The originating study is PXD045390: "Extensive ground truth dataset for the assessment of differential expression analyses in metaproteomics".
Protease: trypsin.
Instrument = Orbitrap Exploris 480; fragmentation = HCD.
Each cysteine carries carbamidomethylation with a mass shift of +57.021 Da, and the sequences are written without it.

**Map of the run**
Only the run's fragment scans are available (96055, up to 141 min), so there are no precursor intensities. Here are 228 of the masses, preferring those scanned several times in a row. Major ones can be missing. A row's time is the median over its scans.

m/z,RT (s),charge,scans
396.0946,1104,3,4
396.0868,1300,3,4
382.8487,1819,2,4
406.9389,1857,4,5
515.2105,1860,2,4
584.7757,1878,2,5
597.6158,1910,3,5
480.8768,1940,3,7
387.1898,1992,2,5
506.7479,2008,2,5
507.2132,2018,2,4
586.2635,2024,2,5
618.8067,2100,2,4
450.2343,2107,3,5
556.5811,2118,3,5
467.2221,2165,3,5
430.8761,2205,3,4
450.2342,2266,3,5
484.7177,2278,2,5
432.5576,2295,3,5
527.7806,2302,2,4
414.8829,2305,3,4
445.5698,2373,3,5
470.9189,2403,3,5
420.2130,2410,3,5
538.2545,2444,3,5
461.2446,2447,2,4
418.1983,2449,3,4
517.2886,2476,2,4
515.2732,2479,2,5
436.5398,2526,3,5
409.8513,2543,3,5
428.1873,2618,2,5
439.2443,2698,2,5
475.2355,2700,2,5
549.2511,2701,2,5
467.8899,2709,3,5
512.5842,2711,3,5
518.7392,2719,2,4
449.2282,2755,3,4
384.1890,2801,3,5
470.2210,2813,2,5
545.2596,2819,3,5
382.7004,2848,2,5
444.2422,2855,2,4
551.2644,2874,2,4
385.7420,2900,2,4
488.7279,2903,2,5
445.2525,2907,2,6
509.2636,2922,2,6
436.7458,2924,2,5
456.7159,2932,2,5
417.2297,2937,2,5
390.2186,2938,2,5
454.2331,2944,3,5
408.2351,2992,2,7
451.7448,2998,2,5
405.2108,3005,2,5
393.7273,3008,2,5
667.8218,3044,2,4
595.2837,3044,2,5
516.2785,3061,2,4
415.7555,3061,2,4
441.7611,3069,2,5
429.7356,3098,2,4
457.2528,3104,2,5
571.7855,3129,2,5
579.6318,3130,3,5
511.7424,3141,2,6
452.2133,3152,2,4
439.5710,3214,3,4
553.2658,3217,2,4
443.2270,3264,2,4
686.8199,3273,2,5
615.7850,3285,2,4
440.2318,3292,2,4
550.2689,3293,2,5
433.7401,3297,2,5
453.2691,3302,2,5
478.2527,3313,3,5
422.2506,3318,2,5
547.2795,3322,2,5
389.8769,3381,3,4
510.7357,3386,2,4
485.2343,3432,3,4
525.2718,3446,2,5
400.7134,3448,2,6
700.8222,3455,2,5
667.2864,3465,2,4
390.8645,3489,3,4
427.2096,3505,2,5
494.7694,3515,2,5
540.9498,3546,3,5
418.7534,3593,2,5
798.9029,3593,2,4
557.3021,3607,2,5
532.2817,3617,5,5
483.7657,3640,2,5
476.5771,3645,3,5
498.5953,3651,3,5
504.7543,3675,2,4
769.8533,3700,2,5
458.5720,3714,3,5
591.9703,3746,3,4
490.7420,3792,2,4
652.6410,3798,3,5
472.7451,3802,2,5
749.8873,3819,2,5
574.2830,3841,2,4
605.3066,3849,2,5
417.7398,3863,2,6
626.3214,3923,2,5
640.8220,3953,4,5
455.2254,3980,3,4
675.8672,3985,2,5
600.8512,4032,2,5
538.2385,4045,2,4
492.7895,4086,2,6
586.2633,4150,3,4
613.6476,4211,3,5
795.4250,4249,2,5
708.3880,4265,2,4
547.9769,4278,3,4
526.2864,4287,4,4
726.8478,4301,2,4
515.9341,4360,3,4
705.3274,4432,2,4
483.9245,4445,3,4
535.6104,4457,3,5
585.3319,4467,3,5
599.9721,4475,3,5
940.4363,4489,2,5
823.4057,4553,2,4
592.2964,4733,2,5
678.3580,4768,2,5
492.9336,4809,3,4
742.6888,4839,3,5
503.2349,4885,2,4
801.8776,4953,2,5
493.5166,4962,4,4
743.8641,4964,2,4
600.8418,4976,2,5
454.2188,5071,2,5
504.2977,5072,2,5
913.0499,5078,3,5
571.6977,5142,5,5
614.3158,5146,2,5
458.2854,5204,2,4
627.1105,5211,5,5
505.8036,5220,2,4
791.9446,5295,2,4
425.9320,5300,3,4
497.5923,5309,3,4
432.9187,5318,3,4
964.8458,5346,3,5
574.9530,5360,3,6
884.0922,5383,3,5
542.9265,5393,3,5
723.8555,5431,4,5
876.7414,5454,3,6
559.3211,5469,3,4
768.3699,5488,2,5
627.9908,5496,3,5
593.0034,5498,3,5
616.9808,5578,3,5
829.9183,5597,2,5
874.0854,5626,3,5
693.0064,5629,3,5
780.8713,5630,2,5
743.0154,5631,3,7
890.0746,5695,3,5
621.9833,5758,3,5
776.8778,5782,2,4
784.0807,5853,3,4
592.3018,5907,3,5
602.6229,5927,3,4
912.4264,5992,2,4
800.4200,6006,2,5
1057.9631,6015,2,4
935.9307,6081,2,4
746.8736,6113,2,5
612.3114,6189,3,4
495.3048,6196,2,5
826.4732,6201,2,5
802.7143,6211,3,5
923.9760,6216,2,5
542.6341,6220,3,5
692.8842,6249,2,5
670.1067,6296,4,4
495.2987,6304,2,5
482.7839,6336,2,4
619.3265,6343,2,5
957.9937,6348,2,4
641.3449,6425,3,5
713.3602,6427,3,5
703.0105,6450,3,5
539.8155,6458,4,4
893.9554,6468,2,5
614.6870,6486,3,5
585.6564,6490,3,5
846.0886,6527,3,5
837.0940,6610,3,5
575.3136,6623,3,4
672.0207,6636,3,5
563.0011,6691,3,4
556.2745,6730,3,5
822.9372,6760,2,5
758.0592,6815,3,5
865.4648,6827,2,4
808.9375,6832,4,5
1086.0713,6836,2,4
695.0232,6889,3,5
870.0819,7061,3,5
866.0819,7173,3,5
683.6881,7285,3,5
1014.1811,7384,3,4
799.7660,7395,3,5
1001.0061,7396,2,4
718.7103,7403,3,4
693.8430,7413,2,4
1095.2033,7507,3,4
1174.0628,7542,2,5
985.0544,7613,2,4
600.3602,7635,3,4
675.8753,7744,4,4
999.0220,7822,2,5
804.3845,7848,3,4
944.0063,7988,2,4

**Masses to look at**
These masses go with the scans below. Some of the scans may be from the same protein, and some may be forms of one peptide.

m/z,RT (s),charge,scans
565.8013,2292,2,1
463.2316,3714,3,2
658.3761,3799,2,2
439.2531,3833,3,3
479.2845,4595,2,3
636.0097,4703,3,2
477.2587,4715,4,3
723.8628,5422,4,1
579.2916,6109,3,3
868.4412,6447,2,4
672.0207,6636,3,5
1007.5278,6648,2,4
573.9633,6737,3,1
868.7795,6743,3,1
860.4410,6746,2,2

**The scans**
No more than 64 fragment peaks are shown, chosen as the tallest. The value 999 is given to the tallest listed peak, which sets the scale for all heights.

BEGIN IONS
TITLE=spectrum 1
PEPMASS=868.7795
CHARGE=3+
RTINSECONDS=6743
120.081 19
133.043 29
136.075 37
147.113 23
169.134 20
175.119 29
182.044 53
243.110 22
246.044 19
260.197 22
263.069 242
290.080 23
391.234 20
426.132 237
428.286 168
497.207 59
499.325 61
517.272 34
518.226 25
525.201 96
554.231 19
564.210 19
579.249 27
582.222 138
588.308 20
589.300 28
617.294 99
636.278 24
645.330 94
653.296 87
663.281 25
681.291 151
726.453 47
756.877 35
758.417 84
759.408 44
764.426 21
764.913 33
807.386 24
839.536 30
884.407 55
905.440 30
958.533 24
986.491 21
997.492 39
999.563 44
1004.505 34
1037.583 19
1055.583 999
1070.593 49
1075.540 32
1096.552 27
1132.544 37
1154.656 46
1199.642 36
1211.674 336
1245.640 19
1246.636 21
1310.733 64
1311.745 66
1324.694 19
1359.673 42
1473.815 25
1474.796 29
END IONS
Putative IDs: {"EAFDKSVGAVAGLCEACINIAPALK": "99%"}
Annotation: immonium F at 120.081; immonium C(cam) at 133.043; y1 at 147.113; y2 at 260.197; y4 at 428.286; y5 at 499.325; y7 at 726.453; y14-NH3++ at 756.877; y8 at 839.536; b9 at 905.440; b10-H2O at 986.491; y9 at 999.563; b10 at 1004.505; y10 at 1070.593; b11 at 1075.540; b12 at 1132.544; y11 at 1199.642; b13 at 1245.640; b13 isotope at 1246.636; y12 at 1359.673
Probably mixed in: DM(+15.99)YVGVPTVIGAGGVER, 2+, precursor 868.44. Ions: y1 at 175.119; b2 at 263.069; b3 at 426.132; y5 at 517.272; b4 at 525.201; b5 at 582.222; y6 at 588.308; y7 at 645.330; b6 at 681.291; y8 at 758.417; y10 at 958.533; y11 at 1055.583; y12 at 1154.656; y13 at 1211.674; y14 at 1310.733

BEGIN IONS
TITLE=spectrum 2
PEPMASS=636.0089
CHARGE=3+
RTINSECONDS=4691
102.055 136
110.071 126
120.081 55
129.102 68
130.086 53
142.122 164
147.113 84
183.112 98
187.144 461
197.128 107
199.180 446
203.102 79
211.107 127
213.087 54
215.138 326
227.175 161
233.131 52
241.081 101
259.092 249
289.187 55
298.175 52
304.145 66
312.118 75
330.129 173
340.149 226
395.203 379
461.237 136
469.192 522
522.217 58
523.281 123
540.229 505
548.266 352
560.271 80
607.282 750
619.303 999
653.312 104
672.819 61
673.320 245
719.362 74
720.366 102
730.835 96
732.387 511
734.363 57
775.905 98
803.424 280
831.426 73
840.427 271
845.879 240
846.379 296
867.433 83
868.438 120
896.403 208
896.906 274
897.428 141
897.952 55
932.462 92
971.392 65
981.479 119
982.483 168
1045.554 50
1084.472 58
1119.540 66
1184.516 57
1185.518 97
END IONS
Putative IDs: {"IIEIDLNKTEKEAFDK": "90%"}
Annotation: immonium E at 102.055; immonium F at 120.081; y1-H2O at 129.102; y1-NH3 at 130.086; y1 at 147.113; a2 at 199.180; b2 at 227.175; y12++ at 719.362; y13++ at 775.905; y14-H2O++ at 831.426; y14++ at 840.427
Probably mixed in: ITTEDPEHNFIPDYGR, 3+, precursor 635.30. Ions: b2 at 215.138; y3 at 395.203; y5 at 607.282; y6 at 720.366; y7 at 867.433; y8 at 981.479; b10 at 1184.516

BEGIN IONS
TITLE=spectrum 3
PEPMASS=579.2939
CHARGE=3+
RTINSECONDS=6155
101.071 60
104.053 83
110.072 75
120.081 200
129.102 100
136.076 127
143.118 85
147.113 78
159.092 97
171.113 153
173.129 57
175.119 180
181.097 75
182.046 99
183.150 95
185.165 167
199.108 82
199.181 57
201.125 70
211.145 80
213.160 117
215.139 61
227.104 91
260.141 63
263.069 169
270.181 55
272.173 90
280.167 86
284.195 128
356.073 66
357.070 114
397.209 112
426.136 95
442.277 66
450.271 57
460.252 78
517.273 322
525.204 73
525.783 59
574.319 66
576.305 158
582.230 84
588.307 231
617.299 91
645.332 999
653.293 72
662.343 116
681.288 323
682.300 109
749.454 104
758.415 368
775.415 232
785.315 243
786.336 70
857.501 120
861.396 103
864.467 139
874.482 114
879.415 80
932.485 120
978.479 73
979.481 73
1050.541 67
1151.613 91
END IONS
Putative IDs: {"DM(+15.99)YVGVPTVIGAGGVER": "99%"}
Annotation: immonium M at 104.053; immonium Y at 136.076; internal IG-CO at 143.118; internal IG at 171.113; internal TV-CO at 173.129; y1 at 175.119; internal PT-H2O at 181.097; internal VI-CO at 185.165; internal PT at 199.108; internal TV at 201.125; internal VI at 213.160; b2 at 263.069; internal VIG at 270.181; b3 at 426.136; y4 at 460.252; y5 at 517.273; b4 at 525.204; b5 at 582.230; y6 at 588.307; y7 at 645.332; a6 at 653.293; b6 at 681.288; y8 at 758.415; b8-H2O at 861.396; b9 at 978.479; b9 isotope at 979.481

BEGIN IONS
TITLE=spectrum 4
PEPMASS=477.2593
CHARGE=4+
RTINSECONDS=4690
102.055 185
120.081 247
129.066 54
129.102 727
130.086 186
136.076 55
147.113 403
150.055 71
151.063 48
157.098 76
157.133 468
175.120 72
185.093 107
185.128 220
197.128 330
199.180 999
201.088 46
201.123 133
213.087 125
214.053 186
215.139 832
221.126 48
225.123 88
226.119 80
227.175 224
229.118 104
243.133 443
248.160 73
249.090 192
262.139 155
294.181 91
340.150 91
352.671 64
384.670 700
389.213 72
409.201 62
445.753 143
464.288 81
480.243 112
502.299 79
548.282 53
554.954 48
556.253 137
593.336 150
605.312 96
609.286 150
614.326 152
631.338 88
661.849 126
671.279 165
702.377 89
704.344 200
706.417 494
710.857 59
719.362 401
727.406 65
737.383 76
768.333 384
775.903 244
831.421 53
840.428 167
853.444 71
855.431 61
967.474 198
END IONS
The same neutral mass as scan 2, at another charge and at about the same time. Shared peaks include scan 2's b2, y1, y12++, y13++ and y14++.
Putative IDs: {"IIEIDLNKTEKEAFDK": "99%"}
Annotation: immonium E at 102.055; immonium F at 120.081; y1-H2O at 129.102; y1-NH3 at 130.086; y1 at 147.113; a2 at 199.180; b2 at 227.175; y2 at 262.139; y4 at 480.243; y9++ at 548.282; y10++ at 605.312; y5 at 609.286; y11++ at 661.849; y12-NH3++ at 710.857; y12++ at 719.362; y6 at 737.383; y13++ at 775.903; y14-H2O++ at 831.421; y14++ at 840.428; y8 at 967.474

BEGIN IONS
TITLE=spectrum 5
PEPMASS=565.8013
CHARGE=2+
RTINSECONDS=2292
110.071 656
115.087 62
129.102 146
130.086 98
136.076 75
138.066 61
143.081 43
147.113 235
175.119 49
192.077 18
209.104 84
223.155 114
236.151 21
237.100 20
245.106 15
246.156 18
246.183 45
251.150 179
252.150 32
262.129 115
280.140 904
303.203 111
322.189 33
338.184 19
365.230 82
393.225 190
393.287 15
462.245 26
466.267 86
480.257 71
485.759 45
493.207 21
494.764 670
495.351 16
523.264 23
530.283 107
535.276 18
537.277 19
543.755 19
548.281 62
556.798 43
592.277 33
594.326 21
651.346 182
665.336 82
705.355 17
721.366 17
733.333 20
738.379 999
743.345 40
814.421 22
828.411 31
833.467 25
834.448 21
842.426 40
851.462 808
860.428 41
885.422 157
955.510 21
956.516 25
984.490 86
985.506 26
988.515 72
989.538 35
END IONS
Putative IDs: {"AAHLSGQYGVK": "99%"}
Annotation: immonium H at 110.071; a2 at 115.087; y1-H2O at 129.102; y1-NH3 at 130.086; immonium Y at 136.076; b2 at 143.081; y1 at 147.113; internal AH at 209.104; internal HL-CO at 223.155; y2 at 246.183; internal HL at 251.150; b3-H2O at 262.129; b3 at 280.140; y3 at 303.203; internal AHL at 322.189; internal HLS at 338.184; a4 at 365.230; b4 at 393.225; b5-H2O at 462.245; y4 at 466.267; b5 at 480.257; y9-H2O++ at 485.759; y9++ at 494.764; y10++ at 530.283; b6 at 537.277; parent-H2O++ at 556.798; y5 at 594.326; y6 at 651.346; b7 at 665.336; y7 at 738.379; y8 at 851.462; b9 at 885.422; b10 at 984.490; y9 at 988.515

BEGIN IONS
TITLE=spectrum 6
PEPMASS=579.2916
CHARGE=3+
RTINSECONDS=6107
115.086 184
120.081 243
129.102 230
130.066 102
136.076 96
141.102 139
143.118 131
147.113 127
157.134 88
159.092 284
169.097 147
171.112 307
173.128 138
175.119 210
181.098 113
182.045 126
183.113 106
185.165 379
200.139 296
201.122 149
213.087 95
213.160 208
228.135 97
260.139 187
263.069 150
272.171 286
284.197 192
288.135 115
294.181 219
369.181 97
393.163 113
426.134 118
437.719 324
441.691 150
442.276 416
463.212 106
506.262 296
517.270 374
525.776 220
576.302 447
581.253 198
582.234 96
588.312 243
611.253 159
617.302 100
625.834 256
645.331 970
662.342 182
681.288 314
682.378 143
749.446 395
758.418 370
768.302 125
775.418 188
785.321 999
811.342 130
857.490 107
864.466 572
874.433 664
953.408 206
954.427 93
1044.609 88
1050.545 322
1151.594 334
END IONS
The same precursor as scan 3. The peaks in common include that scan's b2, b3, b6, y1, y5, y6, y7 and y8.
Putative IDs: {"DM(+15.99)YVGVPTVIGAGGVER": "99%"}
Annotation: immonium Y at 136.076; y1 at 175.119; b2 at 263.069; b3 at 426.134; y5 at 517.270; y6 at 588.312; y7 at 645.331; b6 at 681.288; y8 at 758.418; y9 at 857.490

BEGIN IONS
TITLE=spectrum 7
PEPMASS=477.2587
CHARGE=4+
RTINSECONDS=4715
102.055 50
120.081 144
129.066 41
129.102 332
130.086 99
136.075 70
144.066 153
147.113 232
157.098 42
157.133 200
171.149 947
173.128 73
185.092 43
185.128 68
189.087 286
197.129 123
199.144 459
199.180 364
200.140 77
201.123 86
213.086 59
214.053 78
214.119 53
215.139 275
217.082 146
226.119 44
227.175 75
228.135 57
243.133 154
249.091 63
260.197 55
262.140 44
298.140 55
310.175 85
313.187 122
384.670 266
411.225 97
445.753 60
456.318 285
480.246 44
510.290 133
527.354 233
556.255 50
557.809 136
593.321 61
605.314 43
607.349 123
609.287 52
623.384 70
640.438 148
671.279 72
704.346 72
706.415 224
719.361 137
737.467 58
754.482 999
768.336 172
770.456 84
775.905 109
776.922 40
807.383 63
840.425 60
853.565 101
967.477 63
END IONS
The same neutral mass as scan 2, in a different charge state and at about the same time. Shared peaks include scan 2's b2, y1, y12++, y13++ and y14++.
Putative IDs: {"IIEIDLNKTEKEAFDK": "99%"}
Annotation: immonium E at 102.055; immonium F at 120.081; y1-H2O at 129.102; y1-NH3 at 130.086; y1 at 147.113; a2 at 199.180; b2 at 227.175; y2 at 262.140; y4 at 480.246; y10++ at 605.314; y5 at 609.287; y12++ at 719.361; y13++ at 775.905; y14++ at 840.425; y8 at 967.477
Probably mixed in: VVNLAPVLK, 2+, precursor 476.81. Ions: b2 at 199.144; y2 at 260.197; b3 at 313.187; y4 at 456.318; y5 at 527.354; y6 at 640.438; y7 at 754.482

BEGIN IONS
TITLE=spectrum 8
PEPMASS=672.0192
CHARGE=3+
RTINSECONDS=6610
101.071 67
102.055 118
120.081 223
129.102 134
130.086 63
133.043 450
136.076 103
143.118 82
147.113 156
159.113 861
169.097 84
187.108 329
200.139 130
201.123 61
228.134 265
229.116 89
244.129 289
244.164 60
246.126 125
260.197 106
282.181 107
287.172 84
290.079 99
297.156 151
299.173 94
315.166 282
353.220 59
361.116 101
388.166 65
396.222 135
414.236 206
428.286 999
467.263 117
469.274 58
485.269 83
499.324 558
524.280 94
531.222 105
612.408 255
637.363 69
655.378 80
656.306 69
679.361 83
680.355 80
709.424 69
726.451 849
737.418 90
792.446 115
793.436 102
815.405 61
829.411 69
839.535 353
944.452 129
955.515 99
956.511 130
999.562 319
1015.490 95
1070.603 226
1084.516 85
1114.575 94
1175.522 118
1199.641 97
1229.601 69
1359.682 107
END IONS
Compared with scan 1, the neutral mass is about 590.28 Da lighter. The peaks in common include that scan's y4, y5, y7, y8, y9, y10, y11 and y12. Moved by the same mass: scan 1's b9 to 315.166 (b4 here), b11 to 485.269 (b6 here).
Putative IDs: {"SVGAVAGLCEACINIAPALK": "99%"}
Annotation: immonium E at 102.055; y1-H2O at 129.102; y1-NH3 at 130.086; immonium C(cam) at 133.043; y1 at 147.113; a2 at 159.113; b2-H2O at 169.097; b2 at 187.108; internal IN-CO at 200.139; internal IN at 228.134; b3 at 244.129; y2 at 260.197; internal IAP at 282.181; a4 at 287.172; internal CE at 290.079; b4-H2O at 297.156; internal NIA at 299.173; b4 at 315.166; internal IAPA at 353.220; internal CEA at 361.116; internal CIN at 388.166; b5-H2O at 396.222; b5 at 414.236; y4 at 428.286; b6-H2O at 467.263; b6 at 485.269; y5 at 499.324; b7-H2O at 524.280; y6 at 612.408; b8-H2O at 637.363; b8 at 655.378; y7-NH3 at 709.424; y7 at 726.451; b9 at 815.405; y8 at 839.535; b10 at 944.452; y9 at 999.562; b11 at 1015.490; y10 at 1070.603; b12 at 1175.522; y11 at 1199.641; y12 at 1359.682

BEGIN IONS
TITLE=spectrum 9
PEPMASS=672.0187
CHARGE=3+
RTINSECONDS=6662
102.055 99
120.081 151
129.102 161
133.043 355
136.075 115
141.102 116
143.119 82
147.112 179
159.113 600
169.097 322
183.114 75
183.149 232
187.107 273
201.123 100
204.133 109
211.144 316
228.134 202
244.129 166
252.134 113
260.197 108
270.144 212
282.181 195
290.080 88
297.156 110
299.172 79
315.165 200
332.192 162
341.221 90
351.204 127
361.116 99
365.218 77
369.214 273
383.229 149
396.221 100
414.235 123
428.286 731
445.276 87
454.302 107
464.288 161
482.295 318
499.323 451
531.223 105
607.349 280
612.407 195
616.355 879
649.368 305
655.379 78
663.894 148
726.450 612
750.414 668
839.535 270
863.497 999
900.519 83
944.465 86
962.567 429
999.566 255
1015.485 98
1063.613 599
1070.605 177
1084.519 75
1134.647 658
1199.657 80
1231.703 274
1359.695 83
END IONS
The same precursor as scan 8. The peaks in common include that scan's y4, y5, y6, y7, y8, y9, y10 and y11.
Putative IDs: {"SVGAVAGLCEACINIAPALK": "99%"}
Annotation: immonium E at 102.055; y1-H2O at 129.102; immonium C(cam) at 133.043; y1 at 147.112; a2 at 159.113; b2-H2O at 169.097; b2 at 187.107; internal VGA at 228.134; b3 at 244.129; y2 at 260.197; b4-H2O at 297.156; internal NIA at 299.172; b4 at 315.165; internal INI at 341.221; internal CEA at 361.116; b5-H2O at 396.221; b5 at 414.235; y4 at 428.286; y5-NH3 at 482.295; y5 at 499.323; y6 at 612.407; b8 at 655.379; y7 at 726.450; y8 at 839.535; y9 at 999.566; b11 at 1015.485; y10 at 1070.605; y11 at 1199.657
Probably mixed in: IPATVITGFLGAGK, 2+, precursor 672.90. Ions: y2 at 204.133; b2 at 211.144; b3 at 282.181; y4 at 332.192; b4 at 383.229; y5 at 445.276; y7 at 649.368; y8 at 750.414; y9 at 863.497; b9 at 900.519; y10 at 962.567; y11 at 1063.613; y12 at 1134.647; y13 at 1231.703

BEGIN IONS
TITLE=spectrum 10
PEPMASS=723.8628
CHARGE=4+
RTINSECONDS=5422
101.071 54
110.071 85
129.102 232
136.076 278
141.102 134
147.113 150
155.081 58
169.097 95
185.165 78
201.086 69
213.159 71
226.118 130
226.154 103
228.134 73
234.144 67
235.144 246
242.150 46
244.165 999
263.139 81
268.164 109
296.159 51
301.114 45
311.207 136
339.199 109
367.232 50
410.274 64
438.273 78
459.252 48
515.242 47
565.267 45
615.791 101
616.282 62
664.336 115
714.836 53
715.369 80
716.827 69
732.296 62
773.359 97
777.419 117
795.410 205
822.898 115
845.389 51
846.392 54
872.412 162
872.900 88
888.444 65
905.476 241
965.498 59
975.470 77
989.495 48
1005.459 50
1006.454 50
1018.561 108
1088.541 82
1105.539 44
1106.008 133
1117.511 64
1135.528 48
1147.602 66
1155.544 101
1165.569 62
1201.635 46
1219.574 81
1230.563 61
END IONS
Putative IDs: no peptide assigned

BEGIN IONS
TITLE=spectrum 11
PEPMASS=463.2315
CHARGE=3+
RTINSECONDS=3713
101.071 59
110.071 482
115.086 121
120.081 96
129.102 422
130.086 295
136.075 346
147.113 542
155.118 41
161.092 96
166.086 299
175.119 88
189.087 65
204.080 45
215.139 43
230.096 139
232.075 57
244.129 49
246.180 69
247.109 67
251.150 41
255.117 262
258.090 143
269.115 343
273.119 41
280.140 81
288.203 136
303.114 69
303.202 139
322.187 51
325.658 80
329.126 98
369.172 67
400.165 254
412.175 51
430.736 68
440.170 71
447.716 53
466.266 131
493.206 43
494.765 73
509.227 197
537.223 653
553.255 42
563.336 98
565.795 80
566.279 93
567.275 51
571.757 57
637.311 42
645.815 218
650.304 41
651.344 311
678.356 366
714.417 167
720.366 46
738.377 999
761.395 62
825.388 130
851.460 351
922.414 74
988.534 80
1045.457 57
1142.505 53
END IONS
Compared with scan 5, the neutral mass is about 257.08 Da heavier. The peaks in common include that scan's y1, y2, y3, y4, y6, y7, y8 and y9++. Moved by the same mass: scan 5's b2 to 400.165 (b4 here), b3 to 537.223 (b5 here), b4 to 650.304 (b6 here), b7 to 922.414 (b9 here), b9 to 1142.505 (b11 here).
Putative IDs: {"PCAAHLSGQYGVK": "99%"}
Annotation: immonium Q at 101.071; immonium H at 110.071; y1-H2O at 129.102; y1-NH3 at 130.086; immonium Y at 136.075; y1 at 147.113; internal CA-CO at 204.080; a2 at 230.096; internal CA at 232.075; y2 at 246.180; internal HL at 251.150; b2 at 258.090; b5++ at 269.115; internal SGQ at 273.119; internal AAH at 280.140; internal CAA at 303.114; y3 at 303.202; internal AHL at 322.187; b6++ at 325.658; b3 at 329.126; b7++ at 369.172; b4 at 400.165; internal CAAH at 440.170; y4 at 466.266; y9++ at 494.765; a5 at 509.227; b5 at 537.223; y11++ at 565.795; b11++ at 571.757; y12-NH3++ at 637.311; y12++ at 645.815; b6 at 650.304; y6 at 651.344; y7-H2O at 720.366; y7 at 738.377; y8 at 851.460; b9 at 922.414; b11 at 1142.505

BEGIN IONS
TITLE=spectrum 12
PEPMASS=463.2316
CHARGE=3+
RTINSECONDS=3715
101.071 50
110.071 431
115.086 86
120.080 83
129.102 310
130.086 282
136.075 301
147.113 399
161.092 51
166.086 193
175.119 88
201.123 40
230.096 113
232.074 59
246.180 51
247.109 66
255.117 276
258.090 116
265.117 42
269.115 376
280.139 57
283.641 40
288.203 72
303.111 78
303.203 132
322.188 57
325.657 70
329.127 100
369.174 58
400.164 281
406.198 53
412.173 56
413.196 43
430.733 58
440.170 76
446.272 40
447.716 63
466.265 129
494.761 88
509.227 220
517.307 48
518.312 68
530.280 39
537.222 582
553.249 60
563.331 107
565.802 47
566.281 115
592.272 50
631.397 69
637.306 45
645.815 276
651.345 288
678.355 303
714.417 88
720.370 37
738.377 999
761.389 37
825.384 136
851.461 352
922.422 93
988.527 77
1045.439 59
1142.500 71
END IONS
Same precursor as scan 11 and at about the same time. Recurring here: that scan's y3, y4, y6, y7, y8, y9++, y11++ and y12++.
Putative IDs: {"PCAAHLSGQYGVK": "99%"}
Annotation: immonium Q at 101.071; immonium H at 110.071; y1-H2O at 129.102; y1-NH3 at 130.086; immonium Y at 136.075; y1 at 147.113; internal LS at 201.123; a2 at 230.096; internal CA at 232.074; y2 at 246.180; b2 at 258.090; b5++ at 269.115; internal AAH at 280.139; internal CAA at 303.111; y3 at 303.203; internal AHL at 322.188; b6++ at 325.657; b3 at 329.127; b7++ at 369.174; b4 at 400.164; internal CAAH at 440.170; y4 at 466.265; y9++ at 494.761; a5 at 509.227; y10++ at 530.280; b5 at 537.222; y11++ at 565.802; y12-NH3++ at 637.306; y12++ at 645.815; y6 at 651.345; y7-H2O at 720.370; y7 at 738.377; y8 at 851.461; b9 at 922.422; y9 at 988.527; b11 at 1142.500

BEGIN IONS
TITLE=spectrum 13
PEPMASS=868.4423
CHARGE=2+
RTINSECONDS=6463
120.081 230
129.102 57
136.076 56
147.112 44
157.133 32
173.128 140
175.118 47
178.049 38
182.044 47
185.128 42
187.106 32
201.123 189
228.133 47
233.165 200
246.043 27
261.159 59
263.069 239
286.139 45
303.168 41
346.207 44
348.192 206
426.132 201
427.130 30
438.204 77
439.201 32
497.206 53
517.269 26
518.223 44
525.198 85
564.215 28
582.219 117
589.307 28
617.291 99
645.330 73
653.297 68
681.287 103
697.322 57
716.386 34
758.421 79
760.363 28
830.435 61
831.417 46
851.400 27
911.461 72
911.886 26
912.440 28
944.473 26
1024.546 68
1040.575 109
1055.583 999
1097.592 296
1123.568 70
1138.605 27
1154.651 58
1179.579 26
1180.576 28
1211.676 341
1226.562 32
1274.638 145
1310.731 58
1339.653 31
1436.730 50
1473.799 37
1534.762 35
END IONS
Same neutral mass as scan 3, at another charge, but 5 min later. The peaks in common include scan 3's b3, b4, b5, b6, y1, y5, y7 and y8.
Putative IDs: {"DM(+15.99)YVGVPTVIGAGGVER": "99%"}
Annotation: immonium Y at 136.076; internal TV-CO at 173.128; y1 at 175.118; internal TV at 201.123; b2 at 263.069; internal GVE at 286.139; b3 at 426.132; a4 at 497.206; y5 at 517.269; b5-CH4SO at 518.223; b4 at 525.198; b5-H2O at 564.215; b5 at 582.219; b6-CH4SO at 617.291; y7 at 645.330; a6 at 653.297; b6 at 681.287; y8 at 758.421; y11 at 1055.583; y12 at 1154.651; y13 at 1211.676; y14 at 1310.731; y15 at 1473.799

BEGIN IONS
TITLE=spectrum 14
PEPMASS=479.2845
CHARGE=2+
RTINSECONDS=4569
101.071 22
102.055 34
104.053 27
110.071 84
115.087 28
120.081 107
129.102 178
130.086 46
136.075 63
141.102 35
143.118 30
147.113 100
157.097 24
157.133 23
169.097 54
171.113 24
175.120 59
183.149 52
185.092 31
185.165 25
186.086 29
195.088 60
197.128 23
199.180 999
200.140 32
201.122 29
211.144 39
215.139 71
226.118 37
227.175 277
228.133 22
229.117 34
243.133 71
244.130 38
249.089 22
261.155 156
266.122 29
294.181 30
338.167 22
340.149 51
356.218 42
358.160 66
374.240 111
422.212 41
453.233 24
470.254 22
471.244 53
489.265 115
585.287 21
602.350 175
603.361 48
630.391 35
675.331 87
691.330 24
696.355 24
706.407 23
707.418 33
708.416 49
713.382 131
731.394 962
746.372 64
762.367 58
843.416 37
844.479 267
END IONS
Putative IDs: {"IIEIDLNK": "99%"}
Annotation: immonium E at 102.055; y1-H2O at 129.102; y1-NH3 at 130.086; y1 at 147.113; a2 at 199.180; internal LN-CO at 200.140; internal ID-CO at 201.122; internal IE-CO at 215.139; b2 at 227.175; internal LN at 228.133; internal ID at 229.117; internal IE at 243.133; y2-NH3 at 244.130; y2 at 261.155; internal EID-H2O at 340.149; b3 at 356.218; internal EID at 358.160; y3 at 374.240; internal IEID at 471.244; y4 at 489.265; y5 at 602.350; y6-H2O at 713.382; y6 at 731.394; y7 at 844.479

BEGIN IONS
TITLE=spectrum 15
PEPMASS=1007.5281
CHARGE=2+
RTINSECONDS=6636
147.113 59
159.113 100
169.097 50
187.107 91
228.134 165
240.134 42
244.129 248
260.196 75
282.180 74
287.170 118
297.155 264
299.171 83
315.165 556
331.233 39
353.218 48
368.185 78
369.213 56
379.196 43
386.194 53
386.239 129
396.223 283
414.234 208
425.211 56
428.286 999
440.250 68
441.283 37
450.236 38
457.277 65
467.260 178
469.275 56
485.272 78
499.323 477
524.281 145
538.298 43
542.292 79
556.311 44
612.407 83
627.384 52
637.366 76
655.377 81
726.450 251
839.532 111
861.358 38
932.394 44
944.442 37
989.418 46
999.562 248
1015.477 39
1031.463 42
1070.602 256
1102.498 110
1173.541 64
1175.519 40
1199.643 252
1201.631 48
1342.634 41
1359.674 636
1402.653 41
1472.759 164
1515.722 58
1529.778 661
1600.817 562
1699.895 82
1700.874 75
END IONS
The same neutral mass as scan 8, at another charge and at about the same time. Recurring here: that scan's y5, y6, y7, y8, y9, y10, y11 and y12.
Putative IDs: {"SVGAVAGLCEACINIAPALK": "99%"}
Annotation: y1 at 147.113; a2 at 159.113; b2-H2O at 169.097; b2 at 187.107; internal IN at 228.134; internal APA at 240.134; b3 at 244.129; y2 at 260.196; internal IAP at 282.180; a4 at 287.170; b4-H2O at 297.155; internal NIA at 299.171; b4 at 315.165; y3 at 331.233; internal IAPA at 353.218; a5 at 386.239; b5-H2O at 396.223; b5 at 414.234; y4 at 428.286; a6 at 457.277; b6-H2O at 467.260; b6 at 485.272; y5 at 499.323; b7-H2O at 524.281; b7 at 542.292; y6 at 612.407; a8 at 627.384; b8-H2O at 637.366; b8 at 655.377; y7 at 726.450; y8 at 839.532; b10 at 944.442; y9 at 999.562; b11 at 1015.477; y10 at 1070.602; b12 at 1175.519; y11 at 1199.643; y12 at 1359.674; b14 at 1402.653; y13 at 1472.759; b15 at 1515.722; y14 at 1529.778; y15 at 1600.817; y16 at 1699.895

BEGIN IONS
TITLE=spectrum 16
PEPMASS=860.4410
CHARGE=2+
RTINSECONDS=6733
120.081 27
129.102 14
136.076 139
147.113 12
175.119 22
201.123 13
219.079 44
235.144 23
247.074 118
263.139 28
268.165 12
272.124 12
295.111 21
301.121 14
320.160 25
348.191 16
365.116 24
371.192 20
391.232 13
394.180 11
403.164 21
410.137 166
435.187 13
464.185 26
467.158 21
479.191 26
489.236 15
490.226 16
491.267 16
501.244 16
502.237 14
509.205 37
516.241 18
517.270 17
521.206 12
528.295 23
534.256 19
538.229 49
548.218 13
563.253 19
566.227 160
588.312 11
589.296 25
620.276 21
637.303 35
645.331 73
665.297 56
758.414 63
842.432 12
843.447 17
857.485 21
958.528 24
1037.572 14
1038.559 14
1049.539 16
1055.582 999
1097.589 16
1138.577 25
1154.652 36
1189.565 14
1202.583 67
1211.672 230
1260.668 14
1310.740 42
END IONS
Relative to scan 6, the neutral mass is about 15.99 Da lighter. Shared peaks include that scan's y1, y5, y6, y7, y8 and y9. Shifted by that mass: scan 6's b6 to 665.297.
Putative IDs: {"DMYVGVPTVIGAGGVER": "99%"}
Annotation: immonium Y at 136.076; y1 at 175.119; internal TV at 201.123; a2 at 219.079; internal YV-CO at 235.144; b2 at 247.074; internal YV at 263.139; internal MY at 295.111; internal YVG at 320.160; internal MYV at 394.180; b3 at 410.137; b4 at 509.205; y5 at 517.270; y11++ at 528.295; a5 at 538.229; b5-H2O at 548.218; b5 at 566.227; y6 at 588.312; a6 at 637.303; y7 at 645.331; b6 at 665.297; y8 at 758.414; y9 at 857.485; y10 at 958.528; y11-H2O at 1037.572; y11-NH3 at 1038.559; y11 at 1055.582; y12 at 1154.652; y13 at 1211.672; y14 at 1310.740

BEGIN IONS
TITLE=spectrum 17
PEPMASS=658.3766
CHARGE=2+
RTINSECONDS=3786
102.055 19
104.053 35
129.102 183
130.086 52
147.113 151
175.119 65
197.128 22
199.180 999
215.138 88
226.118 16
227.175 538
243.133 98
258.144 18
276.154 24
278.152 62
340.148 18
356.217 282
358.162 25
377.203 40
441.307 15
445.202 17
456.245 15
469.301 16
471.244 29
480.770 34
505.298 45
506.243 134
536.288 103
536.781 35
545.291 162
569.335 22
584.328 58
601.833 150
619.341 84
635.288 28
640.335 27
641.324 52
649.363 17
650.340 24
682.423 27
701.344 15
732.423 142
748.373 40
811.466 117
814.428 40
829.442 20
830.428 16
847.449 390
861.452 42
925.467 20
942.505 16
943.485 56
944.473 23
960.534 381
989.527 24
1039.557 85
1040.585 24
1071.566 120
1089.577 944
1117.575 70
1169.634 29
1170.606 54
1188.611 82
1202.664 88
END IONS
Relative to scan 14, this peptide measures about 358.18 Da heavier. Shared peaks include that scan's b2, b3 and y1. Moved by the same mass: that scan's y2 to 619.341 (y5 here), y3 to 732.423 (y6 here), y4 to 847.449 (y7 here), y5 to 960.534 (y8 here), y6 to 1089.577 (y9 here).
Putative IDs: {"IIEIDLNKTEK": "99%"}
Annotation: immonium E at 102.055; y1-H2O at 129.102; y1-NH3 at 130.086; y1 at 147.113; a2 at 199.180; internal IE-CO at 215.138; b2 at 227.175; internal IE at 243.133; y2-H2O at 258.144; y2 at 276.154; internal EID-H2O at 340.148; b3 at 356.217; internal EID at 358.162; y3 at 377.203; a4 at 441.307; internal IDLN at 456.245; b4 at 469.301; internal IEID at 471.244; y8++ at 480.770; y4 at 505.298; y9-H2O++ at 536.288; y9-NH3++ at 536.781; y9++ at 545.291; b5 at 584.328; y10++ at 601.833; y5 at 619.341; y6 at 732.423; y7-H2O at 829.442; y7-NH3 at 830.428; y7 at 847.449; y8 at 960.534; y9-H2O at 1071.566; y9 at 1089.577; b10 at 1169.634; y10 at 1202.664
Probably mixed in: KAGAQLLEPMMK, 2+, precursor 658.86. Ions: y2 at 278.152; y4 at 506.243; b6 at 569.335; y5 at 635.288; b7 at 682.423; y6 at 748.373; b8 at 811.466; y7 at 861.452; b10 at 1039.557; y10 at 1117.575; y11 at 1188.611

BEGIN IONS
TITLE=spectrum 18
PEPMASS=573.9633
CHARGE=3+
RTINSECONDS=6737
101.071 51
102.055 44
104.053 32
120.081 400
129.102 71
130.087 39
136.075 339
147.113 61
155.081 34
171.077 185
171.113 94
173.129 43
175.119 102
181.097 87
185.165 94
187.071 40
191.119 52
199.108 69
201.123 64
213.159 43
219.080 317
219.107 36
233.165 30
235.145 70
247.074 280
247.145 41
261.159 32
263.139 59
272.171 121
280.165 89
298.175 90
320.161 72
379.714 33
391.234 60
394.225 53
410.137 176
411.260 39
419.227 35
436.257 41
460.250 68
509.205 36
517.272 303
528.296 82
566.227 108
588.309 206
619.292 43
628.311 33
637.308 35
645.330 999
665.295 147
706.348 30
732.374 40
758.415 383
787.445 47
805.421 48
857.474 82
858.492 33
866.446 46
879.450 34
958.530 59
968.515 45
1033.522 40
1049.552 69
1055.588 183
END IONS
Same neutral mass as scan 16, in a different charge state and at about the same time. The peaks in common include scan 16's y1, y5, y6, y7, y8, y10, y11 and y11++.
Putative IDs: {"DMYVGVPTVIGAGGVER": "99%"}
Annotation: immonium E at 102.055; immonium M at 104.053; immonium Y at 136.075; internal IG at 171.113; internal TV-CO at 173.129; y1 at 175.119; internal PT-H2O at 181.097; internal VI-CO at 185.165; internal PT at 199.108; internal TV at 201.123; internal VI at 213.159; a2 at 219.080; internal YV-CO at 235.145; b2 at 247.074; internal YV at 263.139; internal VPT-H2O at 280.165; internal VPT at 298.175; internal YVG at 320.161; y8++ at 379.714; b3 at 410.137; internal PTVI at 411.260; internal YVGV at 419.227; y4 at 460.250; b4 at 509.205; y5 at 517.272; y11++ at 528.296; b5 at 566.227; y6 at 588.309; y7 at 645.330; b6 at 665.295; y8 at 758.415; y10 at 958.530; y11 at 1055.588

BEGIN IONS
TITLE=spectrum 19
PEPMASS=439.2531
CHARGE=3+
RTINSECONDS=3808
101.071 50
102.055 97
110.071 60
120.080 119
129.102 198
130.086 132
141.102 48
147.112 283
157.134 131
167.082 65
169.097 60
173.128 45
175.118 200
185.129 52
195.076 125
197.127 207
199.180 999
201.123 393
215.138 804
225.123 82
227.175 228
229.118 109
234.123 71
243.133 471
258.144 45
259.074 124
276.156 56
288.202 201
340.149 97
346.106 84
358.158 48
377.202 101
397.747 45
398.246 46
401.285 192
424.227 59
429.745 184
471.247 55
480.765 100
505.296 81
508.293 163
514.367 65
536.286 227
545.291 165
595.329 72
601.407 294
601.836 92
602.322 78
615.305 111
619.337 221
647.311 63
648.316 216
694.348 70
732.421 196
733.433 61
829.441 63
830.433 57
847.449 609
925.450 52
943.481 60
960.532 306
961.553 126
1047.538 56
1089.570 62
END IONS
The same neutral mass as scan 17, at another charge and at about the same time. Shared peaks include scan 17's y5, y6, y7, y8, y8++, y9, y9++ and y10++.
Putative IDs: {"IIEIDLNKTEK": "99%"}
Annotation: immonium E at 102.055; y1-H2O at 129.102; y1-NH3 at 130.086; y1 at 147.112; a2 at 199.180; internal ID-CO at 201.123; internal IE-CO at 215.138; internal IE-H2O at 225.123; b2 at 227.175; internal ID at 229.118; internal IE at 243.133; y2-H2O at 258.144; y2 at 276.156; internal EID-H2O at 340.149; internal EID at 358.158; y3 at 377.202; y7++ at 424.227; y8++ at 480.765; y4 at 505.296; y9-H2O++ at 536.286; y9++ at 545.291; y10++ at 601.836; y5 at 619.337; y6 at 732.421; y7-H2O at 829.441; y7 at 847.449; y8 at 960.532; y9 at 1089.570

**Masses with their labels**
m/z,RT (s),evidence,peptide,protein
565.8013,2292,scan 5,AAHLSGQYGVK,mdh
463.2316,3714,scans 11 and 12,PCAAHLSGQYGVK,mdh
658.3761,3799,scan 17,IIEIDLNKTEK,mdh
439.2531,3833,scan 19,IIEIDLNKTEK,mdh
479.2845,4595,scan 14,IIEIDLNK,mdh
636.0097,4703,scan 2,IIEIDLNKTEKEAFDK,mdh
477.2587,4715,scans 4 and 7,IIEIDLNKTEKEAFDK,mdh
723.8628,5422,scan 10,unknown,-
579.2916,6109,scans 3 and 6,DM(+15.99)YVGVPTVIGAGGVER,mdh
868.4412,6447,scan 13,DM(+15.99)YVGVPTVIGAGGVER,mdh
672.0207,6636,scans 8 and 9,SVGAVAGLCEACINIAPALK,mdh
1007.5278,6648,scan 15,SVGAVAGLCEACINIAPALK,mdh
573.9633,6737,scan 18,DMYVGVPTVIGAGGVER,mdh
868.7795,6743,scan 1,EAFDKSVGAVAGLCEACINIAPALK,mdh
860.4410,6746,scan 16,DMYVGVPTVIGAGGVER,mdh

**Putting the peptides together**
- Scans 1, 2, 3, 4, 5, 6, 7, 8, 9, 11, 12, 13, 14, 15, 16, 17, 18 and 19: 8 peptides of Malate dehydrogenase (mdh, O33525, Rhizobium johnstonii). These scans cover residues 255-320 of its 320 residues.